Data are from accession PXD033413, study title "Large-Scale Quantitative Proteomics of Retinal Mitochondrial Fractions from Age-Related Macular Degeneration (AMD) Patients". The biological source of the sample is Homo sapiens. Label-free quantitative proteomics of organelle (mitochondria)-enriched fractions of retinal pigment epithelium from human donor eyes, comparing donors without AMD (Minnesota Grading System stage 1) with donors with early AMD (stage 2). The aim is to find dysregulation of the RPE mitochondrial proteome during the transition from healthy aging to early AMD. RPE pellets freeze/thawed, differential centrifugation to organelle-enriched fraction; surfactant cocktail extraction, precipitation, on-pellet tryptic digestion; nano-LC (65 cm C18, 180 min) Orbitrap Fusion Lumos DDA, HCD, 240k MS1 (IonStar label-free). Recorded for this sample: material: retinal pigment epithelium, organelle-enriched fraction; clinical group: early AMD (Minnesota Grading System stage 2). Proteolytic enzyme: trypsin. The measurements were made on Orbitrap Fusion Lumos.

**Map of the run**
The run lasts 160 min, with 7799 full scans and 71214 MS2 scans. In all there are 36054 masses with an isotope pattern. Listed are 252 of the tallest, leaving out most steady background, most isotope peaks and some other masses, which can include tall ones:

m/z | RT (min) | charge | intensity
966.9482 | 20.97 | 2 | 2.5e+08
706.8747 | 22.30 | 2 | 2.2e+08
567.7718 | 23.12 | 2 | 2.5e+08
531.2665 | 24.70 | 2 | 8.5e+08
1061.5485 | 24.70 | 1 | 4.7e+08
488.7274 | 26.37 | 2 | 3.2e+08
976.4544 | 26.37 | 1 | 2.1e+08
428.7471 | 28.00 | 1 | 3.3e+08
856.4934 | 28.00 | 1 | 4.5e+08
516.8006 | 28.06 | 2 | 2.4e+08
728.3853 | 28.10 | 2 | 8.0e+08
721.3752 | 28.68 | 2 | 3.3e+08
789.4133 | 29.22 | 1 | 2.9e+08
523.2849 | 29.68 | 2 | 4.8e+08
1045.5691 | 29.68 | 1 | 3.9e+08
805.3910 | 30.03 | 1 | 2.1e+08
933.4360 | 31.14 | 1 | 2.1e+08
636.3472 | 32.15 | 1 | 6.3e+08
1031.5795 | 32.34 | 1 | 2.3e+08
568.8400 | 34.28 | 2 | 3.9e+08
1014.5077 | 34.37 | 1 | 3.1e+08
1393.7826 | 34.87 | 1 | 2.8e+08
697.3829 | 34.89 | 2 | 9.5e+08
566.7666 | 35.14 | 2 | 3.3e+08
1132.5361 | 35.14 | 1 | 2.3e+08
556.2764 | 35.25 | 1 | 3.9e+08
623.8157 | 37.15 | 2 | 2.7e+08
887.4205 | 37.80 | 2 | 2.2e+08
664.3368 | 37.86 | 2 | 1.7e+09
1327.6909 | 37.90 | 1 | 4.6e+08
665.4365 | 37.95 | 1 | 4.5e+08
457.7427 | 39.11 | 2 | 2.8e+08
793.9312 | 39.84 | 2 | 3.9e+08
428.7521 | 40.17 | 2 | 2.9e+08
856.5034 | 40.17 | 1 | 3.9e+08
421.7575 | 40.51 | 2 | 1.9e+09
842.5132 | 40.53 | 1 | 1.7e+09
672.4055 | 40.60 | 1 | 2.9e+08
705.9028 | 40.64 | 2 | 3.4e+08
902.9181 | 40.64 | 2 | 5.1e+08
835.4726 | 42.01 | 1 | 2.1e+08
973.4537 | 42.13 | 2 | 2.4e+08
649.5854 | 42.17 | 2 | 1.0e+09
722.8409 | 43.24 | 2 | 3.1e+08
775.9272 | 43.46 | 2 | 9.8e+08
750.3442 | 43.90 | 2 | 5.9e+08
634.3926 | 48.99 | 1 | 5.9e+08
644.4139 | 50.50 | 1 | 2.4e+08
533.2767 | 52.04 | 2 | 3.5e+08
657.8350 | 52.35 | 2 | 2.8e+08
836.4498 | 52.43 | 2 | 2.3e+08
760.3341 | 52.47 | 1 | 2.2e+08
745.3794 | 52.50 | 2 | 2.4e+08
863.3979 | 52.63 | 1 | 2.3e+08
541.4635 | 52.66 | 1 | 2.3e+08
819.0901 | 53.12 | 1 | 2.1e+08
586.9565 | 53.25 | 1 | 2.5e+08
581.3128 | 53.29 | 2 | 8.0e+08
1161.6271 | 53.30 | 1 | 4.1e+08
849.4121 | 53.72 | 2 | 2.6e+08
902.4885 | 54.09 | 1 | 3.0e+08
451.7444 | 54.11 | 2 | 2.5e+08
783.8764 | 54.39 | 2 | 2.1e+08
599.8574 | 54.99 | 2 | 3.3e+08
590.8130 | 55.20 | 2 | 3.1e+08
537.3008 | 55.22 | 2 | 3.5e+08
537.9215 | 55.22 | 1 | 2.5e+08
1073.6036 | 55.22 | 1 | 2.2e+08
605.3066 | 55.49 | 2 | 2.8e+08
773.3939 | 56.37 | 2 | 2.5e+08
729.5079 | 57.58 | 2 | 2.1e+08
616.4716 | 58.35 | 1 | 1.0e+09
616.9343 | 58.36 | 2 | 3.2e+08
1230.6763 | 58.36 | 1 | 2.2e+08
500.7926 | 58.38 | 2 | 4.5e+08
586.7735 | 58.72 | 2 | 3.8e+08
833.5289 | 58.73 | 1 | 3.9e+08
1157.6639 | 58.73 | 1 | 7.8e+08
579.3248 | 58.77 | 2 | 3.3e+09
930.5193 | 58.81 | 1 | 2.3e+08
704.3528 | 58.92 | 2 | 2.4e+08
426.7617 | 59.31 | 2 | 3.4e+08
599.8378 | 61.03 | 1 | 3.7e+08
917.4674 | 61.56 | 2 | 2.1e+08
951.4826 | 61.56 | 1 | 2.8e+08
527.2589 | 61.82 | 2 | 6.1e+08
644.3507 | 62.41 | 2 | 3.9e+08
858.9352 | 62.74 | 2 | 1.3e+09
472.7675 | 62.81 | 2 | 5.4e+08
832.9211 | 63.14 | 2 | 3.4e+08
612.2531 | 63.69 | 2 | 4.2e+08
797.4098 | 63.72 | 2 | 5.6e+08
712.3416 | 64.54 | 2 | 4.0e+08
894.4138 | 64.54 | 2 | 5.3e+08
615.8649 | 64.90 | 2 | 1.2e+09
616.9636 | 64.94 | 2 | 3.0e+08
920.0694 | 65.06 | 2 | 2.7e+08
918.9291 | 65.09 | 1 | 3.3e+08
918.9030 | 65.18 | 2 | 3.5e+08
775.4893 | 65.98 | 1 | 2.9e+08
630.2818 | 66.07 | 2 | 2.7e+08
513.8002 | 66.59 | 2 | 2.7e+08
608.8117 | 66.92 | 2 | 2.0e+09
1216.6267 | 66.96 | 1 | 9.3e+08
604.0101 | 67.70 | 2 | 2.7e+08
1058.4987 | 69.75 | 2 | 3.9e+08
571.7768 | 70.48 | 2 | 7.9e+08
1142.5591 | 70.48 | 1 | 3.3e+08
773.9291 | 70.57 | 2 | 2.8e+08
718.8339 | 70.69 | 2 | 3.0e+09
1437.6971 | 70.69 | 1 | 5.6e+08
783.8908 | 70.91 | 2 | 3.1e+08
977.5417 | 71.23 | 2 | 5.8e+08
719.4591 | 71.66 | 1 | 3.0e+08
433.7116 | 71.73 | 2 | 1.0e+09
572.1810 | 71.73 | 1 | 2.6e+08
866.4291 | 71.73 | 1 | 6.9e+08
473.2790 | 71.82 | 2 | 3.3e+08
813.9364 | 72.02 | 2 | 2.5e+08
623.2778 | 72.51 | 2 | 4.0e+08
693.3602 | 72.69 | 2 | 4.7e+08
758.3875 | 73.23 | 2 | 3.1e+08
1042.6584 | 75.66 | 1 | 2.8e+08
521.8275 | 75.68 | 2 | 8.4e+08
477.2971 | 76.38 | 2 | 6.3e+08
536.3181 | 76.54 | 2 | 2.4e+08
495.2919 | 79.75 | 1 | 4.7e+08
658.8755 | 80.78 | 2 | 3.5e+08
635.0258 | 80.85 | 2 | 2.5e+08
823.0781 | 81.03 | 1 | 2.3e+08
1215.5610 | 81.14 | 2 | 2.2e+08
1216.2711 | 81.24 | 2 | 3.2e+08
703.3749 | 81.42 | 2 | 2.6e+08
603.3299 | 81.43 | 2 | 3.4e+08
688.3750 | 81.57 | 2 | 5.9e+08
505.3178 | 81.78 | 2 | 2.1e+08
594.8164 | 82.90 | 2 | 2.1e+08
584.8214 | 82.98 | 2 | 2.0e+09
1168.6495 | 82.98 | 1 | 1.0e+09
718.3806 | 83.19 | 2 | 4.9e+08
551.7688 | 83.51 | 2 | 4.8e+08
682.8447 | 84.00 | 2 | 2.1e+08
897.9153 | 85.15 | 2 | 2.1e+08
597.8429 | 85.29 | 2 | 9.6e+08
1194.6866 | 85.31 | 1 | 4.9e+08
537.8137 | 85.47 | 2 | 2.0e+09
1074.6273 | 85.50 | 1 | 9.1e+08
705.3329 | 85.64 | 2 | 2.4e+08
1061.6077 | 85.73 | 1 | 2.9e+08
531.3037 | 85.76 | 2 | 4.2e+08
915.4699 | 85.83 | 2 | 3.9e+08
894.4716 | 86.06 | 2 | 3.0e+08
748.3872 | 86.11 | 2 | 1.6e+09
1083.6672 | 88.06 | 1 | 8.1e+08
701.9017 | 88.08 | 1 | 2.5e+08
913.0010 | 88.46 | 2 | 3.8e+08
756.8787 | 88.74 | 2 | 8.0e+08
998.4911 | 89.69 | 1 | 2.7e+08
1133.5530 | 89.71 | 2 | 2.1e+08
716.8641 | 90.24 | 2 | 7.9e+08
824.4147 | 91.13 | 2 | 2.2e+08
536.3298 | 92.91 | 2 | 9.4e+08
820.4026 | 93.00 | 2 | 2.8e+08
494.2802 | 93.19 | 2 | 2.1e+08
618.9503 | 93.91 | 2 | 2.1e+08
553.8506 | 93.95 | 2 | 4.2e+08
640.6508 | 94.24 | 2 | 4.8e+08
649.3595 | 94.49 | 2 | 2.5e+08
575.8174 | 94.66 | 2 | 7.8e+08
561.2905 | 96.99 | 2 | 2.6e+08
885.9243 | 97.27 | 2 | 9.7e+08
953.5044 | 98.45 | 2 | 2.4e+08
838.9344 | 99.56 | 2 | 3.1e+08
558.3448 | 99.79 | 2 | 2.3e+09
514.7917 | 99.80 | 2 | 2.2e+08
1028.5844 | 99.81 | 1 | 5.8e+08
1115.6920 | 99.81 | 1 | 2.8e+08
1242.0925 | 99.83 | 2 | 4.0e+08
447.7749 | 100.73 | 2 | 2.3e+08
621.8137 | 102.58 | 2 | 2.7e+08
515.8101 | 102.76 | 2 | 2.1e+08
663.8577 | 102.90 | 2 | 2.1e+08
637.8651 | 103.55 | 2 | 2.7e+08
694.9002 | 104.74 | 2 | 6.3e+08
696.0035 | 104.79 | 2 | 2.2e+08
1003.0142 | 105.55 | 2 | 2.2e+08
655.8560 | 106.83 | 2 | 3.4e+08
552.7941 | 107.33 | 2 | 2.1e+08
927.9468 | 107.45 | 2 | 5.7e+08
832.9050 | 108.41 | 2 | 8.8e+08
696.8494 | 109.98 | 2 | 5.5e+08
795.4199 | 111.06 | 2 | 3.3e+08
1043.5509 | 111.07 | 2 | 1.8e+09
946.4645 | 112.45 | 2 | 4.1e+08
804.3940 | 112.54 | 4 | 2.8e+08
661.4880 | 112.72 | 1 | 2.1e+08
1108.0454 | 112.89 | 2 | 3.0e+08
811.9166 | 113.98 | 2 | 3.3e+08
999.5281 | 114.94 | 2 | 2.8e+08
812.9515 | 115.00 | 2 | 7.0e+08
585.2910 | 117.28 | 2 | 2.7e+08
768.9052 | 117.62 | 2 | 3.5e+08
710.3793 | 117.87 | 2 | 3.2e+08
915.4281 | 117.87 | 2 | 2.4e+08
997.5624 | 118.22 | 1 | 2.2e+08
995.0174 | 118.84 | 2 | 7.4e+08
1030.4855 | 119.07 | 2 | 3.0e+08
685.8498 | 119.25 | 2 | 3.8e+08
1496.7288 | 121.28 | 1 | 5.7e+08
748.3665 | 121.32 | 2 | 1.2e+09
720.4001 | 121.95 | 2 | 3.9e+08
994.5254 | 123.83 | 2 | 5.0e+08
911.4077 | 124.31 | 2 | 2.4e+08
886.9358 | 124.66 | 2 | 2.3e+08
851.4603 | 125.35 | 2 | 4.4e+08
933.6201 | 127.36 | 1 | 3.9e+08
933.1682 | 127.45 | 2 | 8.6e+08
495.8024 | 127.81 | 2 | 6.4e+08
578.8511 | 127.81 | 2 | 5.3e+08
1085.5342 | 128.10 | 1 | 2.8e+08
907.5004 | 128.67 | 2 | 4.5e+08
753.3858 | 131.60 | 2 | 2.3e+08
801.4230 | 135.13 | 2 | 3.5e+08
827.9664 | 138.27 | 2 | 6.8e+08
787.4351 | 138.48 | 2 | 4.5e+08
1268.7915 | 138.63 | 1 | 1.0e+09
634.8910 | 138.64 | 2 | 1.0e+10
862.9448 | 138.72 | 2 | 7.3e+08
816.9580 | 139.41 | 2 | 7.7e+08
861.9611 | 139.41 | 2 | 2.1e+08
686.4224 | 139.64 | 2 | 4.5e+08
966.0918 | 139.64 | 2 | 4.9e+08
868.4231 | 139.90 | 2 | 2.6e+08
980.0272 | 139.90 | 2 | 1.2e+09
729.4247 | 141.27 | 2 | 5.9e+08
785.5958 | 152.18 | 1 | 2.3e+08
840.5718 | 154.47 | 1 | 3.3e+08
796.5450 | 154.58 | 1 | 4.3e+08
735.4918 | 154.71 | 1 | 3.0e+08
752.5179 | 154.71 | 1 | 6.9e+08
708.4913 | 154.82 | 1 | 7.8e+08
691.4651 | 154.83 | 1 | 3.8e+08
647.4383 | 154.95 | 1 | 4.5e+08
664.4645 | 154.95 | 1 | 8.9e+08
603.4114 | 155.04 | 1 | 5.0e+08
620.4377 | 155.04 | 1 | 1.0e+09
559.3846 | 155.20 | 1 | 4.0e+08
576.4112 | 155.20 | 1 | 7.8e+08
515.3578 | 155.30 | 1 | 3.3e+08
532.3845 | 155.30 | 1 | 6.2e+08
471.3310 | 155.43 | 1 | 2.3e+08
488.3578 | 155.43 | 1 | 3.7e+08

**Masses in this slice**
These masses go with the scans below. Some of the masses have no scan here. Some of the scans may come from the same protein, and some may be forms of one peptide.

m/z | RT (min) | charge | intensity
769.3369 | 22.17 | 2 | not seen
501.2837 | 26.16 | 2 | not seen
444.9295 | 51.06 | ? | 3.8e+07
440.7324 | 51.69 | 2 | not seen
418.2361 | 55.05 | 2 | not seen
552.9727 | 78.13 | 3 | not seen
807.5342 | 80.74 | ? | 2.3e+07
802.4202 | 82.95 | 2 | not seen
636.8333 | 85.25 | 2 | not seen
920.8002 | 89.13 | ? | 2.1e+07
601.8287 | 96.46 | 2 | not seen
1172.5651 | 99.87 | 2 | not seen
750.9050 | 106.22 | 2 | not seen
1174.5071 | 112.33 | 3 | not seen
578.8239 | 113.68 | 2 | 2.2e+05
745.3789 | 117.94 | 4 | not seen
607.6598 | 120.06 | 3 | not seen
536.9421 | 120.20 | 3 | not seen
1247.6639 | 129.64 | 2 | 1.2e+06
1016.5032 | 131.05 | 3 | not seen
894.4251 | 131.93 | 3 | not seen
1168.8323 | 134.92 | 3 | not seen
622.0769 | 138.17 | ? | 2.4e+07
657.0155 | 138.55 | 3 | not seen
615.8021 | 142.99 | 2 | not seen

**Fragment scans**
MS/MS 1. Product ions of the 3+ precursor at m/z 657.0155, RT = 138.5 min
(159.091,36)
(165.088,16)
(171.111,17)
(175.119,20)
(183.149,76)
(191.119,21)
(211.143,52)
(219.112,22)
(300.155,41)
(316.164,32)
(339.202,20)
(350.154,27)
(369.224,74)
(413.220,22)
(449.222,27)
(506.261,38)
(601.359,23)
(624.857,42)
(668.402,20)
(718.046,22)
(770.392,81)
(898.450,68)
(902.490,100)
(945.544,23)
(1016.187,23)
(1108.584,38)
Peaks accounted for: {"immonium W": 159.091, "y1+": 175.119, "int(PL-CO)": 183.149, "a2+": 191.119, "int(PL)": 211.143, "b2+": 219.112, "int(PLQ)": 339.202, "b3+": 350.154, "y3+": 369.224, "b4+": 449.222, "y6+": 770.392, "y7+": 898.450, "y16-H2O++": 902.490, "y9+": 1108.584}
Shortlist: {"FAMVVIAEPLQSWQPPR": "almost certain, 99%"}
Source protein: Plexin-B2 (PLXNB2, O15031)

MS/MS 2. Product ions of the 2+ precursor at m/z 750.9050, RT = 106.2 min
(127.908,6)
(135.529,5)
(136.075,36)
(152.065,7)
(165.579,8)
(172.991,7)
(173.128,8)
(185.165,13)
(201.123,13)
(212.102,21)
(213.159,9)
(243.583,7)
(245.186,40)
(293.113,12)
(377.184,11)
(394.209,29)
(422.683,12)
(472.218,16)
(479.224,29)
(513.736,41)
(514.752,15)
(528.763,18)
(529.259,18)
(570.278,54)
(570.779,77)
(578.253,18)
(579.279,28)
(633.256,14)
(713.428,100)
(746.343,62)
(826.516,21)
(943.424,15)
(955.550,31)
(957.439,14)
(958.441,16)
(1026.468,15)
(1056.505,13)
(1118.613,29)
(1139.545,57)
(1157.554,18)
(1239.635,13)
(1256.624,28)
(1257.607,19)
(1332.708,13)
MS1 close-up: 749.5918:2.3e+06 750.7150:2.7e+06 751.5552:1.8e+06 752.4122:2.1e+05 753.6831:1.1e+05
Peaks accounted for: {"int(VT-CO)": 173.128, "int(VL-CO)": 185.165, "int(VT)": 201.123, "int(PN)": 212.102, "int(VL)": 213.159, "y2+": 245.186, "b9++": 479.224, "b10++": 528.763, "b11-H2O++": 570.278, "b5+": 578.253, "b11++": 579.279, "int(PDHDPA)": 633.256, "b7+": 746.343, "b9+": 957.439, "b9+ 13C": 958.441, "b10+": 1056.505, "b11-H2O+": 1139.545, "b11+": 1157.554, "b12+": 1256.624}
Shortlist: {"IPDHDPAPNVTVLL": "almost certain, 99%"}
Source protein: Ribosome-binding protein 1 (RRBP1, Q9P2E9)

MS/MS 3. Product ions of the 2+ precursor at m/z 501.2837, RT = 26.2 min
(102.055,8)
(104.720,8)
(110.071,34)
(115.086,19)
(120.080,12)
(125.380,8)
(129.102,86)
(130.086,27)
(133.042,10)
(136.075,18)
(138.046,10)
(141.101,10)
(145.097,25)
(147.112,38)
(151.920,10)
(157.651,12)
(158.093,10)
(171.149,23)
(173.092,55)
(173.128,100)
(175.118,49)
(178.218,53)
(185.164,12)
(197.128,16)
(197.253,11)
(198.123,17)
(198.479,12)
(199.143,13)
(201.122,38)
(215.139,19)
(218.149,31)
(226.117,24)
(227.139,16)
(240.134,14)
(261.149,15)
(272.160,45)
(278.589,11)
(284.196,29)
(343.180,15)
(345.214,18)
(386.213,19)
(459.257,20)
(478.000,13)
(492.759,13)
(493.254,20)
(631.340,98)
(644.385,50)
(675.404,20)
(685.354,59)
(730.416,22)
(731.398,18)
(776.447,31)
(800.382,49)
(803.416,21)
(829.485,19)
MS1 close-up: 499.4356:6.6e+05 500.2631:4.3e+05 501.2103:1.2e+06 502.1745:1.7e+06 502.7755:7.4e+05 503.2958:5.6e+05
Peaks accounted for: {"y1-H2O+": 129.102, "y1-NH3+": 130.086, "a2+": 145.097, "y1+": 147.112, "b2+": 173.092, "y2-NH3+": 201.122, "y2+": 218.149, "b3+": 272.160, "y5-H2O+": 459.257, "y7+": 631.340}
Shortlist: {"TAVVPGTSAAK": "almost certain, 99%"}
Source protein: Armadillo repeat-containing X-linked protein 2 (ARMCX2, Q7L311)

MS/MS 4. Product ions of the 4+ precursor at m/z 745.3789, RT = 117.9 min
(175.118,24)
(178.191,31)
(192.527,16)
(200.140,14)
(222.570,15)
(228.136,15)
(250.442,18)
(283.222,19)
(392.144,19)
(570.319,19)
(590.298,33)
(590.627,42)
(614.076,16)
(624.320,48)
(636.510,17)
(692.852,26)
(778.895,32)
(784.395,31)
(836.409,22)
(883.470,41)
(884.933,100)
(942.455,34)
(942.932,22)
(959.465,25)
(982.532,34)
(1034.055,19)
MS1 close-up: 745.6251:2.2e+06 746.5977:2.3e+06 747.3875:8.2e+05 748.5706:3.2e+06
Peaks accounted for: {"y1+": 175.118, "y15+++": 590.298, "y15+++ 13C": 590.627, "y10++": 624.320, "y11++": 692.852, "y13++": 778.895, "b7+": 784.395, "y14++": 836.409, "b8+": 883.470, "y15++": 884.933, "y16++": 942.455, "b9+": 982.532}
Shortlist: {"TFLHAVDVVLDPDTAHPDLFLSEDRR": "highly likely, 90%"}
Source protein: Butyrophilin subfamily 2 member A1 (BTN2A1, Q7KYR7)

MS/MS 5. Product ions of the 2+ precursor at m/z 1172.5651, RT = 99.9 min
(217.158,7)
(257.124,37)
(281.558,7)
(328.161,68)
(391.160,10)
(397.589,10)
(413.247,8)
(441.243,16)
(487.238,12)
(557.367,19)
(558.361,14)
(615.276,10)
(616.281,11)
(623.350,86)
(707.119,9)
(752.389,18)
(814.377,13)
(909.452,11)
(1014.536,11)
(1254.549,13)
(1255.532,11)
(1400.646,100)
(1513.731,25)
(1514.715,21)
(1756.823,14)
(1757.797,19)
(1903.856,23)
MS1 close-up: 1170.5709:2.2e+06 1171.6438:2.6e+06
Peaks accounted for: {"b3+": 257.124, "b4+": 328.161, "int(FNE)": 391.160, "a5+": 413.247, "b5+": 441.243, "y5+": 623.350, "y6+": 752.389, "b8-NH3+": 814.377, "y8+": 1014.536, "y11+": 1400.646, "y12+": 1513.731, "y14+": 1756.823}
Shortlist: {"GAQAIFNELPC[+57.0215]EYVEPHELK": "highly likely, 90%"}
Source protein: Alpha-aminoadipic semialdehyde synthase, mitochondrial (AASS, Q9UDR5)

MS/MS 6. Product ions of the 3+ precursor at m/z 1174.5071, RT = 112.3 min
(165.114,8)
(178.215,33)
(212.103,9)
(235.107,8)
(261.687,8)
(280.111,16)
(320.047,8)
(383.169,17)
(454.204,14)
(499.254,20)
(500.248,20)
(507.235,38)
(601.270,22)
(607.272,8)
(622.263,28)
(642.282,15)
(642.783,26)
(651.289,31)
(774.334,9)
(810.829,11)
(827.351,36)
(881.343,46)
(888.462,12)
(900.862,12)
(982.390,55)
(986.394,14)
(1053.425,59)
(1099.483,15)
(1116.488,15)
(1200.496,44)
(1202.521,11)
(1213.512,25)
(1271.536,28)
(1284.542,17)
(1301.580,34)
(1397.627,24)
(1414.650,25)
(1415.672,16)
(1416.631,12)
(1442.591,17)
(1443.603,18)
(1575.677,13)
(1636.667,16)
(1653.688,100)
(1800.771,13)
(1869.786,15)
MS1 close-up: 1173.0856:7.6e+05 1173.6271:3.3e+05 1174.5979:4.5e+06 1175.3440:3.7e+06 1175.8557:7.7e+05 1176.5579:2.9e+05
Peaks accounted for: {"b2-H2O+": 212.103, "int(PNGN)": 383.169, "int(PNGNA)": 454.204, "y4+": 507.235, "int(PNGNAF)": 601.270, "y5+": 622.263, "b12-H2O++": 642.282, "b12-NH3++": 642.783, "b12++": 651.289, "y16++": 827.351, "y8+": 881.343, "y9+": 982.390, "b9-NH3+": 986.394, "y10+": 1053.425, "b10-NH3+": 1099.483, "b10+": 1116.488, "y11+": 1200.496, "b11-NH3+": 1213.512, "y12+": 1271.536, "b12-NH3+": 1284.542, "b12+": 1301.580, "b13-NH3+": 1397.627, "b13+": 1414.650, "y14+": 1442.591, "y14+ 13C": 1443.603, "y16-NH3+": 1636.667, "y16+": 1653.688, "y17+": 1800.771}
Shortlist: {"QTFTGHESDINAIC[+57.0215]FFPNGNAFATGSDDATC[+57.0215]R": "highly likely, 90%"}
Source protein: Guanine nucleotide-binding protein G(I)/G(S)/G(T) subunit beta-1 (GNB1, P62873)

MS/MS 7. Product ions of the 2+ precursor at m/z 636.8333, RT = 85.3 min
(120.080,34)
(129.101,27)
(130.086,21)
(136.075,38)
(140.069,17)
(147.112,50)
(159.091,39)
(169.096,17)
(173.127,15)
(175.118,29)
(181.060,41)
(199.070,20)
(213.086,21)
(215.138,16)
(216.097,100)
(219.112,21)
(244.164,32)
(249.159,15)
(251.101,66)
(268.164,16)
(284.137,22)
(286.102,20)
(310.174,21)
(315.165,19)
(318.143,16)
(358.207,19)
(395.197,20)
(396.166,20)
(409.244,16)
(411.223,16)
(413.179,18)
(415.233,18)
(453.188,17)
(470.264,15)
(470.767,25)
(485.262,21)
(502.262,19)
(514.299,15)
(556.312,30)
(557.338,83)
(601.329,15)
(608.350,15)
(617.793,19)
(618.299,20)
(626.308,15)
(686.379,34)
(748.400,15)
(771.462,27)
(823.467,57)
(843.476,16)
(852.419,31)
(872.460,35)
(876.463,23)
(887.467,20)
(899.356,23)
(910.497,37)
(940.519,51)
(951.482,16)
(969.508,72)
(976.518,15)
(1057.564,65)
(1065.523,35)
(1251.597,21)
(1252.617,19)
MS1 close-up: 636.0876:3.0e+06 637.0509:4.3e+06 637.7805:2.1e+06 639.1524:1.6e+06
Peaks accounted for: {"immonium F": 120.080, "y1-H2O+": 129.101, "y1-NH3+": 130.086, "immonium Y": 136.075, "y1+": 147.112, "b2-NH3+": 199.070, "b2+": 216.097, "int(PAV)": 268.164, "y2+": 310.174, "y3+": 409.244, "int(PAVF)": 415.233, "int(PAVFV)": 514.299, "y4+": 556.312, "y7+": 823.467, "y8+": 910.497, "y9+": 1057.564}
Shortlist: {"SQFSPAVFVYK": "almost certain, 99%"}
Source protein: Butyrophilin subfamily 2 member A1 (BTN2A1, Q7KYR7) (or a close relative)
Apparently also in the isolation window: ETLNSIWNVEDHINPK (3+, m/z 636.98): y2+ 244.164, y3+ 358.207, y5+ 608.350, y7+ 852.419, y8+ 951.482, y9+ 1065.523, y10+ 1251.597

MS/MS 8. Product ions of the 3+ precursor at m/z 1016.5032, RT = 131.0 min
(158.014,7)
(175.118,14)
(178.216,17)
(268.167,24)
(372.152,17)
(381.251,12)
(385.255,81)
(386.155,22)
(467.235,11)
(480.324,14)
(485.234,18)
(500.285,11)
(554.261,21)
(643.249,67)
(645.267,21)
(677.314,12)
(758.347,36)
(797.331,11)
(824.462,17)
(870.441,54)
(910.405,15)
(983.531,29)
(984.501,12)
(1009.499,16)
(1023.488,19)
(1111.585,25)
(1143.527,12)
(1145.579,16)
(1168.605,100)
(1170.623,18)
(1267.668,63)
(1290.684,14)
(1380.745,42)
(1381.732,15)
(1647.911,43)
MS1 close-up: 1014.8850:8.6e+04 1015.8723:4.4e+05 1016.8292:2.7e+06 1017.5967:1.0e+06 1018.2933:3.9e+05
Peaks accounted for: {"y1+": 175.118, "int(PGL)": 268.167, "b4+": 372.152, "int(PGLL)": 381.251, "y3+": 385.255, "b5+": 485.234, "y4+": 500.285, "int(PC[+57.0215]QAGE)": 643.249, "b6+": 645.267, "b7+": 758.347, "y15++": 824.462, "y7+": 870.441, "y8+": 983.531, "y9+": 1111.585, "y21++": 1145.579, "y10+": 1168.605, "y11+": 1267.668, "y12+": 1380.745, "y15+": 1647.911}
Shortlist: {"DAQGLC[+57.0215]IPC[+57.0215]QAGEPGLLVGQINQQDPLR": "almost certain, 99%"}
Source protein: Long-chain fatty acid transport protein 1 (SLC27A1, Q6PCB7)

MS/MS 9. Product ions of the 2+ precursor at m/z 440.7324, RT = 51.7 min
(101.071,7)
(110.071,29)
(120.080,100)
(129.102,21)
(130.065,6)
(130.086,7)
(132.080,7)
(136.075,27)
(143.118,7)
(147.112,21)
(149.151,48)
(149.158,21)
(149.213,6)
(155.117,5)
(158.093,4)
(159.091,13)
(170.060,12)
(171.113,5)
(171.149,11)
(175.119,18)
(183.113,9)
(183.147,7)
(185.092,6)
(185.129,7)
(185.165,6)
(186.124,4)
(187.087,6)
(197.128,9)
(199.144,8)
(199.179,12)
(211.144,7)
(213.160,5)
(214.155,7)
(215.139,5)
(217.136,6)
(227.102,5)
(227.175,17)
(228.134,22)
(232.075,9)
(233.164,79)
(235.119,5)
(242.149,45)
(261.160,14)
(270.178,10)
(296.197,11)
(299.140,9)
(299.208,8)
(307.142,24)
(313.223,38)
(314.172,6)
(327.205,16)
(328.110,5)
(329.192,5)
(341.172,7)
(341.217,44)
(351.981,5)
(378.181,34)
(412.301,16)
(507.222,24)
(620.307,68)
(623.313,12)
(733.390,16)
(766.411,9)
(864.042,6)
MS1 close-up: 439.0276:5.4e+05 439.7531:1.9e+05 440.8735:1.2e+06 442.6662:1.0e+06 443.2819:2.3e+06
Peaks accounted for: {"immonium F": 120.080, "y1-H2O+": 129.102, "y1-NH3+": 130.086, "y1+": 147.112, "a2+": 233.164, "b2+": 261.160, "y2+": 307.142, "int(LEA)": 314.172, "y3+": 378.181, "y4+": 507.222, "y5+": 620.307, "y6+": 733.390}
Shortlist: {"FLLEAC[+57.0215]K": "highly likely, 90%", "FLIEAC[+57.0215]K": "less likely, 5%"}
The I/L forms fit the peaks equally well.
Source protein: Glutaminase kidney isoform, mitochondrial (GLS, O94925) (or a close relative)

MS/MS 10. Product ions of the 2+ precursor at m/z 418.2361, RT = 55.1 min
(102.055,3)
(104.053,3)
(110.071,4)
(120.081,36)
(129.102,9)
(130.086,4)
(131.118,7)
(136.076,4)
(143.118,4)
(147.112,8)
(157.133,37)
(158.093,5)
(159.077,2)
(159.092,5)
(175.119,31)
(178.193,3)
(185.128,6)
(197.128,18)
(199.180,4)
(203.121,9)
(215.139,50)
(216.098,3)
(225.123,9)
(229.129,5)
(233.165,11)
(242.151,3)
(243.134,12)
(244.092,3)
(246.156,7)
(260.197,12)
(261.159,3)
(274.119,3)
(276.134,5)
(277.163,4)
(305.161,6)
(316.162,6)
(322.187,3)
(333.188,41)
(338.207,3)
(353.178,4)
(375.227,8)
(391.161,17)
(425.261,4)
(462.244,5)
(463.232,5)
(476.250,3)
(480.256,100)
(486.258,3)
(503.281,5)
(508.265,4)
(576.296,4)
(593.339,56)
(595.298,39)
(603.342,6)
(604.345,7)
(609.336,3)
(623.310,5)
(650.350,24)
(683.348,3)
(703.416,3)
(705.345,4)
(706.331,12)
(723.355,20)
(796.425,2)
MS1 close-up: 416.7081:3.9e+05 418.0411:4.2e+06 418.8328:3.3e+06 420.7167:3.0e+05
Peaks accounted for: {"a1+": 102.055, "immonium F": 120.081, "y1-NH3+": 158.093, "int(SA)": 159.077, "y1+": 175.119, "a2+": 215.139, "b2-H2O+": 225.123, "y2-NH3+": 229.129, "int(IF-CO)": 233.165, "b2+": 243.134, "y2+": 246.156, "int(IF)": 261.159, "y3-NH3+": 316.162, "y3+": 333.188, "b3-H2O+": 338.207, "y4-H2O+": 462.244, "y4-NH3+": 463.232, "y4+": 480.256, "b4+": 503.281, "y5+": 593.339}
Shortlist: {"ELIFSAR": "highly likely, 85%"}
Source protein: Methylglutaconyl-CoA hydratase, mitochondrial (AUH, Q13825)

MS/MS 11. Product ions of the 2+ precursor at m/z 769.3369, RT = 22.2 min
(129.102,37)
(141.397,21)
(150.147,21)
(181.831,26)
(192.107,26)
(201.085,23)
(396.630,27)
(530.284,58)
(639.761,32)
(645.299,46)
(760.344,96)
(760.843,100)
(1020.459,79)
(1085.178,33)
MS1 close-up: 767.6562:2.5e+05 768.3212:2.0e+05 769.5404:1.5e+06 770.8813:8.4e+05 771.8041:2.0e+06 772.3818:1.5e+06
Peaks accounted for: {"y4+": 530.284, "y5+": 645.299, "prec-H2O++": 760.344, "prec-H2O++ 13C": 760.843, "y8+": 1020.459}
Shortlist: {"ETTGESC[+57.0215]KDHFAR": "highly likely, 90%"}
Source protein: Hyccin (HYCC1, Q9BYI3)

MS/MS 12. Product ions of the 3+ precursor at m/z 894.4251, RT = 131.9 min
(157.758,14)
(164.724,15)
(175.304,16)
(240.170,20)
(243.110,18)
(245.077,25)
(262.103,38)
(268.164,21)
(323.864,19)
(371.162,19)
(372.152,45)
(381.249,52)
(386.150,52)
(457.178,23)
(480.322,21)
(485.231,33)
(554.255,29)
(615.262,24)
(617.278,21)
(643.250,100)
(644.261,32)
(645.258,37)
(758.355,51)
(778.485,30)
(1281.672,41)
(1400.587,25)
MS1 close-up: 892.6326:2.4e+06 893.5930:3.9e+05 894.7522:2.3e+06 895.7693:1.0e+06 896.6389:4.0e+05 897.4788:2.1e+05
Relative to scan 8, this peptide measures about 366.23 Da lighter. The peaks in common include that scan's b4+, b5+, b6+ and b7+. Moved by the same mass: that scan's y15+ to 1281.672 (y12+ here).
Peaks accounted for: {"y2-NH3+": 245.077, "y2+": 262.103, "int(PGL)": 268.164, "b4+": 372.152, "int(PGLL)": 381.249, "int(PC[+57.0215]Q)": 386.150, "b5+": 485.231, "y5+": 617.278, "int(PC[+57.0215]QAGE)": 643.250, "b6+": 645.258, "b7+": 758.355, "y12+": 1281.672, "b13+": 1400.587}
Shortlist: {"DAQGLC[+57.0215]IPC[+57.0215]QAGEPGLLVGQINQQD": "highly likely, 90%"}
Source protein: Long-chain fatty acid transport protein 1 (SLC27A1, Q6PCB7)

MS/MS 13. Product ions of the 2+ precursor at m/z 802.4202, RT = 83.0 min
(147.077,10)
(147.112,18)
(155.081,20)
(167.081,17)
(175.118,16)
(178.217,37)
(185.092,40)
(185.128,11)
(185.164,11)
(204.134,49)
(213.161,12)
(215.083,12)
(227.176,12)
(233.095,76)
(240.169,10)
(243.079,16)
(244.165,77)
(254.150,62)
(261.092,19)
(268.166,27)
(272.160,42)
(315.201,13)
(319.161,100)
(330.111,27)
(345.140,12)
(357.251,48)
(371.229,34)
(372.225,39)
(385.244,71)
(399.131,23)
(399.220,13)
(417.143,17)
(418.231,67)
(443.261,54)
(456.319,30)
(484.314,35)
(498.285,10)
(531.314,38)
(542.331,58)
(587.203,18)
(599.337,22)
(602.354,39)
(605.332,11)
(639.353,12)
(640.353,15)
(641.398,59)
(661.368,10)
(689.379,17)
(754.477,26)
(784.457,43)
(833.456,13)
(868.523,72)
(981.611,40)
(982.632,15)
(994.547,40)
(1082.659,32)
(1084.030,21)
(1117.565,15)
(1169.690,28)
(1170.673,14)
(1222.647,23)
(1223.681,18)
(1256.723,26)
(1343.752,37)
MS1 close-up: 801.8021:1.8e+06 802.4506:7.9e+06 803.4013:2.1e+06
Peaks accounted for: {"y1+": 147.112, "a2+": 233.095, "b2-H2O+": 243.079, "y2+": 244.165, "b2+": 261.092, "y3+": 315.201, "b3-H2O+": 330.111, "y4+": 372.225, "b4-H2O+": 417.143, "y5+": 443.261, "y6+": 542.331, "y7+": 641.398, "y8+": 754.477, "y9+": 868.523, "y10+": 981.611, "y11+": 1082.659, "y12+": 1169.690, "y13+": 1256.723, "y14+": 1343.752}
Shortlist: {"EMSSSTLNLVVAGAPK": "almost certain, 99%"}
Source protein: Polyribonucleotide nucleotidyltransferase 1, mitochondrial (PNPT1, Q8TCS8)

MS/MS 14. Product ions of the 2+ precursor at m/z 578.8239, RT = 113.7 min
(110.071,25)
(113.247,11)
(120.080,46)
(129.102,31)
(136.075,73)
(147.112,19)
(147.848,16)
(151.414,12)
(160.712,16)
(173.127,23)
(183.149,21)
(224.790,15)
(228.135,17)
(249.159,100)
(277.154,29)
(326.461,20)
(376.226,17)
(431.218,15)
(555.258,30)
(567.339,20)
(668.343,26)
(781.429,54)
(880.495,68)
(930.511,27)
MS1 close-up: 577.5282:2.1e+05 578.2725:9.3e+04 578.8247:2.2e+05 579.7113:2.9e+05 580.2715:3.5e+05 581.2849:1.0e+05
Peaks accounted for: {"immonium F": 120.080, "y1-H2O+": 129.102, "immonium Y": 136.075, "y1+": 147.112, "a2+": 249.159, "b2+": 277.154, "b3+": 376.226, "y4+": 555.258, "y5+": 668.343, "y6+": 781.429, "y7+": 880.495}
Shortlist: {"YIVLLC[+57.0215]FTK": "almost certain, 99%"}
Source protein: Proton-coupled zinc antiporter SLC30A5 (SLC30A5, Q8TAD4)

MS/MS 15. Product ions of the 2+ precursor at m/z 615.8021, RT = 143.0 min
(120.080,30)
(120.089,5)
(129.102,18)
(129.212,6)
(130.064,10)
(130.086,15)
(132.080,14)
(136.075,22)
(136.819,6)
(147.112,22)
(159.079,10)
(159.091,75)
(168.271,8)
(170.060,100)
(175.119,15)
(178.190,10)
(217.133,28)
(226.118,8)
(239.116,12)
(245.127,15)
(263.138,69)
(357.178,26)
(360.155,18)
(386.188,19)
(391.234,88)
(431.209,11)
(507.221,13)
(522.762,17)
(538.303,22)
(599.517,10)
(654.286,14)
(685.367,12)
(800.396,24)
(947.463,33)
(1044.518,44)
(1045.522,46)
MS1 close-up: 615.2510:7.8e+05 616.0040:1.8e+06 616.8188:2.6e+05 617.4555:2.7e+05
Peaks accounted for: {"immonium F": 120.080, "y1-H2O+": 129.102, "y1-NH3+": 130.086, "y1+": 147.112, "immonium W": 159.091, "int(PF-CO)": 217.133, "int(PF)": 245.127, "int(PFD)": 360.155, "y3+": 391.234, "b3+": 431.209, "int(PFDF)": 507.221, "y8++": 522.762, "y4+": 538.303, "int(PFDFF)": 654.286, "y5+": 685.367, "y6+": 800.396, "y7+": 947.463, "y8+": 1044.518, "y8+ 13C": 1045.522}
Shortlist: {"WPFDFFPFK": "almost certain, 99%"}
Source protein: Tectonic-3 (TCTN3, Q6NUS6)

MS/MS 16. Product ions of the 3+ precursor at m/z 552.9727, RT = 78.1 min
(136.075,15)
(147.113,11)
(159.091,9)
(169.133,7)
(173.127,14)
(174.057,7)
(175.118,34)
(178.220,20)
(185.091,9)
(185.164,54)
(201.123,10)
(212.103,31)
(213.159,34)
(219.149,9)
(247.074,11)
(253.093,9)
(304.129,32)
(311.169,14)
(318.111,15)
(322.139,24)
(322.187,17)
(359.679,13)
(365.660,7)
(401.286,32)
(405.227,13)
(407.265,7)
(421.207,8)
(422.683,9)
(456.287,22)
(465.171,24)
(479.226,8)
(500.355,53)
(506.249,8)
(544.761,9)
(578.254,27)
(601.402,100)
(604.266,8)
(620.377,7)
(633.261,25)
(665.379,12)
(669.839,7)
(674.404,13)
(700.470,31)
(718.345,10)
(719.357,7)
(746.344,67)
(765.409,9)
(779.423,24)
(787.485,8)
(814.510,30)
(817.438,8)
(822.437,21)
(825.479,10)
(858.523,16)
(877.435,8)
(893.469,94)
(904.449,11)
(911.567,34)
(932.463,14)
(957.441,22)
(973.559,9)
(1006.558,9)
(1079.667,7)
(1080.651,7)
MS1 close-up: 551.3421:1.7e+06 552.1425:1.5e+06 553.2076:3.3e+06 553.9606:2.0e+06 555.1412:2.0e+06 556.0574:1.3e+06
Relative to scan 2, the neutral mass is about 156.10 Da heavier. Recurring here: scan 2's b5+, b7+, b9+ and b9++. Shifted by that mass: scan 2's y2+ to 401.286 (y3+ here).
Peaks accounted for: {"y1+": 175.118, "int(PNV)": 311.169, "y3+": 401.286, "y8++": 456.287, "int(PDHD)": 465.171, "b9++": 479.226, "y4+": 500.355, "b5+": 578.254, "y5+": 601.402, "int(PDHDPA)": 633.261, "y6+": 700.470, "b7+": 746.344, "y7+": 814.510, "y8+": 911.567, "b9+": 957.441}
Shortlist: {"IPDHDPAPNVTVLLR": "almost certain, 99%"}
Source protein: Ribosome-binding protein 1 (RRBP1, Q9P2E9)
Apparently also in the isolation window: MDAILTEAIK (2+, m/z 552.80): y1+ 147.113, b2+ 247.074, b3+ 318.111, y6+ 674.404, y7+ 787.485, y8+ 858.523, y9+ 973.559

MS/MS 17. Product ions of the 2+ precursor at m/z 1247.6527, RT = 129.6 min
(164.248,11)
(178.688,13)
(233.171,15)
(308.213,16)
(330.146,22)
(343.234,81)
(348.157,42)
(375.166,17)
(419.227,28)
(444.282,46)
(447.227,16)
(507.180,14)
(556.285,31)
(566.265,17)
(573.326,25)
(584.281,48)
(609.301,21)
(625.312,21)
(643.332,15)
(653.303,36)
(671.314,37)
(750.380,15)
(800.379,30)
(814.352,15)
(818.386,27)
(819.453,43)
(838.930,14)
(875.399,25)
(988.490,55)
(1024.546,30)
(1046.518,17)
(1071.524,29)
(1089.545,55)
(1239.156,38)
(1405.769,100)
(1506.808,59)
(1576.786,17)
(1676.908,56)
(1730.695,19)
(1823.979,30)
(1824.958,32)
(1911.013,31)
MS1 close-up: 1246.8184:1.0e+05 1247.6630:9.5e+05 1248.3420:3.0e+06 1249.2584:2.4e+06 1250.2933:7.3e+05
Peaks accounted for: none made
Shortlist: none found

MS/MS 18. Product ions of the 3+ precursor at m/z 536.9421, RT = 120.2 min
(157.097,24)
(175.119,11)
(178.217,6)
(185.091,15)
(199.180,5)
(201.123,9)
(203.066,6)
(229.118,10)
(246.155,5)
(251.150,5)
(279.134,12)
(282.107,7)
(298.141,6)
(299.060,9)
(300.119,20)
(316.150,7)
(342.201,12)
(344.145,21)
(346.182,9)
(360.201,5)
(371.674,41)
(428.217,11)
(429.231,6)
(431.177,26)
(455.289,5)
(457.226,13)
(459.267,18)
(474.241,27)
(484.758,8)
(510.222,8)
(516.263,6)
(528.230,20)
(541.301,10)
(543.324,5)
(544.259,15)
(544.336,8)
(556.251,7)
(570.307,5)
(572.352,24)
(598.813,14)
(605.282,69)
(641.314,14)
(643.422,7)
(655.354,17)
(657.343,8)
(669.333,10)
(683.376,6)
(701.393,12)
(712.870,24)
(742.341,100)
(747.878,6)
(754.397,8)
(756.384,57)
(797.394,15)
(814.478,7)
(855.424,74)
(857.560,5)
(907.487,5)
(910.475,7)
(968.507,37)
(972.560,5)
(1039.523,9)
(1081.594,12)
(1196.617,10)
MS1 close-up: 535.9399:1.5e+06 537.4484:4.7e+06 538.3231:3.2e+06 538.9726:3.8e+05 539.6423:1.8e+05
Peaks accounted for: {"a2+": 157.097, "y1+": 175.119, "b2+": 185.091, "int(DL-CO)": 201.123, "int(SD)": 203.066, "int(DL)": 229.118, "y2+": 246.155, "int(LH)": 251.150, "b3-H2O+": 282.107, "int(SDL-H2O)": 298.141, "b3+": 300.119, "int(SDL)": 316.150, "int(LDL)": 342.201, "int(DLD)": 344.145, "y3+": 360.201, "y6++": 371.674, "y7++": 428.217, "int(SDLD)": 431.177, "int(LDLL)": 455.289, "int(DLDL)": 457.226, "y4+": 474.241, "y8++": 484.758, "b5-H2O+": 510.222, "b5+": 528.230, "y9++": 541.301, "y10++": 598.813, "y5+": 605.282, "b6+": 641.314, "y11++": 655.354, "y12++": 712.870, "y6+": 742.341, "y13-NH3++": 747.878, "b7+": 754.397, "y13++": 756.384, "y7+": 855.424, "y8+": 968.507, "y9+": 1081.594, "y10+": 1196.617}
Shortlist: {"PSDLDLLLHMNNAR": "almost certain, 99%"}
Source protein: Protein THEM6 (THEM6, Q8WUY1)

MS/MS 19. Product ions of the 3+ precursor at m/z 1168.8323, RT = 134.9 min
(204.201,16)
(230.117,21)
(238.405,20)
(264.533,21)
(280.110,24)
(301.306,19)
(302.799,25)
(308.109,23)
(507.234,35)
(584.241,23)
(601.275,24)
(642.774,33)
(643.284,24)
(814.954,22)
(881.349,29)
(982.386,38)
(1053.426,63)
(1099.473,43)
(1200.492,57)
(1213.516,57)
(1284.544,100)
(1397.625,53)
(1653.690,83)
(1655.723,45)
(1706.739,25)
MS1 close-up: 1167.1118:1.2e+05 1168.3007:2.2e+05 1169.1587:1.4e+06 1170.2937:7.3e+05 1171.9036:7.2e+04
Relative to scan 6, the neutral mass is about 17.02 Da lighter. Recurring here: scan 6's y4+, y8+, y9+, y10+, y11+ and y16+. Moved by the same mass, divided by the ion's charge: that scan's b10+ to 1099.473, b12+ to 1284.544, b12++ to 642.774, b13+ to 1397.625.
Peaks accounted for: {"y4+": 507.234, "int(PNGNAF)": 601.275, "b12++": 642.774, "y8+": 881.349, "y9+": 982.386, "y10+": 1053.426, "b10+": 1099.473, "y11+": 1200.492, "b11+": 1213.516, "b12+": 1284.544, "b13+": 1397.625, "y16+": 1653.690}
Shortlist: {"[-17.0265]-QTFTGHESDINAIC[+57.0215]FFPNGNAFATGSDDATC[+57.0215]R": "highly likely, 90%"}
Source protein: Guanine nucleotide-binding protein G(I)/G(S)/G(T) subunit beta-1 (GNB1, P62873)

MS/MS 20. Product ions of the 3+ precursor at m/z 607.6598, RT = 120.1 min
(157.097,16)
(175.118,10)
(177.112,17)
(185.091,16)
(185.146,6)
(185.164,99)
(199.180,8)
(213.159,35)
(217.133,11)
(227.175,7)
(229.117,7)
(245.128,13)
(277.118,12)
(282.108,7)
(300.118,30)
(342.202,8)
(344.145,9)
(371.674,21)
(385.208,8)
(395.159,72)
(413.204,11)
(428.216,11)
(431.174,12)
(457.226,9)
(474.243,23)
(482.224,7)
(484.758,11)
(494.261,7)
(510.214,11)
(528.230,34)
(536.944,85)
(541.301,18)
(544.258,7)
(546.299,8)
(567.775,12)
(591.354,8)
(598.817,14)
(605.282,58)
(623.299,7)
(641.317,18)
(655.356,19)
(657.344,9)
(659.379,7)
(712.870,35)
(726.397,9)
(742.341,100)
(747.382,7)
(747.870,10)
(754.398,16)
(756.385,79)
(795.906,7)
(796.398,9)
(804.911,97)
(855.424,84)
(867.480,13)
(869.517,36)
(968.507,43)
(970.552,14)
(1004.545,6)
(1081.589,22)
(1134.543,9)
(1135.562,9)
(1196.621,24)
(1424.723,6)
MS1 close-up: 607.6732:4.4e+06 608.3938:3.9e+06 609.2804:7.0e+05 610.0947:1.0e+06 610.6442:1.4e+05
Relative to scan 18, this peptide measures about 212.15 Da heavier. Recurring here: that scan's y8++, y9+, y9++, y10+, y10++, y11++, y12++ and y13++.
Peaks accounted for: {"int(PS-CO)": 157.097, "y1+": 175.118, "int(PS)": 185.091, "a2+": 185.164, "int(LL-CO)": 199.180, "b2+": 213.159, "int(LL)": 227.175, "int(DL)": 229.117, "int(PSD-H2O)": 282.108, "int(PSD)": 300.118, "int(LDL)": 342.202, "int(DLD)": 344.145, "y6++": 371.674, "int(LPSD)": 413.204, "y7++": 428.216, "int(SDLD)": 431.174, "int(DLDL)": 457.226, "y4+": 474.243, "y8++": 484.758, "b5-H2O+": 494.261, "int(PSDLD)": 528.230, "y14+++": 536.944, "y9++": 541.301, "y10++": 598.817, "y5+": 605.282, "int(PSDLDL)": 641.317, "y11++": 655.356, "y12++": 712.870, "y6+": 742.341, "y13-H2O++": 747.382, "y13-NH3++": 747.870, "y13++": 756.385, "y14-H2O++": 795.906, "y14-NH3++": 796.398, "y14++": 804.911, "y7+": 855.424, "y8+": 968.507, "y9+": 1081.589, "y10+": 1196.621, "y12+": 1424.723}
Shortlist: {"VLPSDLDLLLHMNNAR": "almost certain, 99%"}
Source protein: Protein THEM6 (THEM6, Q8WUY1)

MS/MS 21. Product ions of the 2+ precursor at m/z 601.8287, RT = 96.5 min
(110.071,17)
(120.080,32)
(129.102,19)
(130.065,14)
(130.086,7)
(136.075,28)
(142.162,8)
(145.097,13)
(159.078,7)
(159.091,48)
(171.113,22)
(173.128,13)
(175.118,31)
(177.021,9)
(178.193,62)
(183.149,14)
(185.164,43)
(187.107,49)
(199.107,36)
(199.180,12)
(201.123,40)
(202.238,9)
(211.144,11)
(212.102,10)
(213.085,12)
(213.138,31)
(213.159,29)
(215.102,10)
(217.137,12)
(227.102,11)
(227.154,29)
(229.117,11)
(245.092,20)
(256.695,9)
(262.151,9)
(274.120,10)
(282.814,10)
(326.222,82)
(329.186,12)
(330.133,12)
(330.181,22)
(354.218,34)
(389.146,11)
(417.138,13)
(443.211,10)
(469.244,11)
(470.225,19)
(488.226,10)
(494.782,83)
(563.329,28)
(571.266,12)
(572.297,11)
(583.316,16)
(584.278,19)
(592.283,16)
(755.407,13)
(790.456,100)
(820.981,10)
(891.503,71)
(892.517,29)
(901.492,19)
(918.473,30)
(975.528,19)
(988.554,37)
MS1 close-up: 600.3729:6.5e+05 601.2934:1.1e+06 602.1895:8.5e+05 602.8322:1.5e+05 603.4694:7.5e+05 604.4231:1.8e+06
Peaks accounted for: {"immonium F": 120.080, "y1+": 175.118, "a2+": 187.107, "b2+": 215.102, "b5+": 470.225, "y9++": 494.782, "y4+": 563.329, "y7+": 790.456, "y8+": 891.503, "y9+": 988.554}
Shortlist: {"DVPTGGIFQLR": "almost certain, 99%"}
Source protein: Kinesin-like protein KIF13B (KIF13B, Q9NQT8)

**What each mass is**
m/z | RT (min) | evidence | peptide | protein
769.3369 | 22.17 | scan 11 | ETTGESC[+57.0215]KDHFAR | HYCC1
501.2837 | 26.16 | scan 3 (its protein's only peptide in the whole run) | TAVVPGTSAAK | ARMCX2 (rests on one peptide)
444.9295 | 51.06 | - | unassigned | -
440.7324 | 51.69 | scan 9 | FLLEAC[+57.0215]K | GLS (or a close relative)
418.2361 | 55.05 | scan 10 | ELIFSAR | AUH
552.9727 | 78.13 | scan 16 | IPDHDPAPNVTVLLR | RRBP1
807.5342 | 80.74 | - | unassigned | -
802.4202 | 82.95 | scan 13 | EMSSSTLNLVVAGAPK | PNPT1
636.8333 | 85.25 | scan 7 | SQFSPAVFVYK | BTN2A1 (or a close relative)
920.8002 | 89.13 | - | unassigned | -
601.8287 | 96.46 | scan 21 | DVPTGGIFQLR | KIF13B
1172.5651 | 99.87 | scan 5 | GAQAIFNELPC[+57.0215]EYVEPHELK | AASS
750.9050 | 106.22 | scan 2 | IPDHDPAPNVTVLL | RRBP1
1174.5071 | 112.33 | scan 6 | QTFTGHESDINAIC[+57.0215]FFPNGNAFATGSDDATC[+57.0215]R | GNB1
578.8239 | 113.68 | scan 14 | YIVLLC[+57.0215]FTK | SLC30A5
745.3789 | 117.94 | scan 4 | TFLHAVDVVLDPDTAHPDLFLSEDRR | BTN2A1
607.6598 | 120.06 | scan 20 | VLPSDLDLLLHMNNAR | THEM6
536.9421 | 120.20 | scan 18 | PSDLDLLLHMNNAR | THEM6
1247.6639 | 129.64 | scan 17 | unassigned | -
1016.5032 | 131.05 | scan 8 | DAQGLC[+57.0215]IPC[+57.0215]QAGEPGLLVGQINQQDPLR | SLC27A1
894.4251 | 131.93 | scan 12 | DAQGLC[+57.0215]IPC[+57.0215]QAGEPGLLVGQINQQD | SLC27A1
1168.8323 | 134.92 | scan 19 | [-17.0265]-QTFTGHESDINAIC[+57.0215]FFPNGNAFATGSDDATC[+57.0215]R | GNB1
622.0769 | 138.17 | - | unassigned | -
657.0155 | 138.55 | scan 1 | FAMVVIAEPLQSWQPPR | PLXNB2
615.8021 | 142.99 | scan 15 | WPFDFFPFK | TCTN3

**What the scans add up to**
- Scans 2 and 16: 2 peptides of Ribosome-binding protein 1 (RRBP1, Q9P2E9). These scans cover residues 83-97 of its 1410 residues.
- Scans 4 and 7: 2 peptides of Butyrophilin subfamily 2 member A1 (BTN2A1, Q7KYR7). These scans cover residues 69-79 and 323-348 of its 527 residues. 1 of the peptides could also come from a close relative.
- Scans 8 and 12: 2 peptides of Long-chain fatty acid transport protein 1 (SLC27A1, Q6PCB7). These scans cover residues 434-461 of its 646 residues.
- Scans 18 and 20: 2 peptides of Protein THEM6 (THEM6, Q8WUY1). These scans cover residues 54-69 of its 208 residues.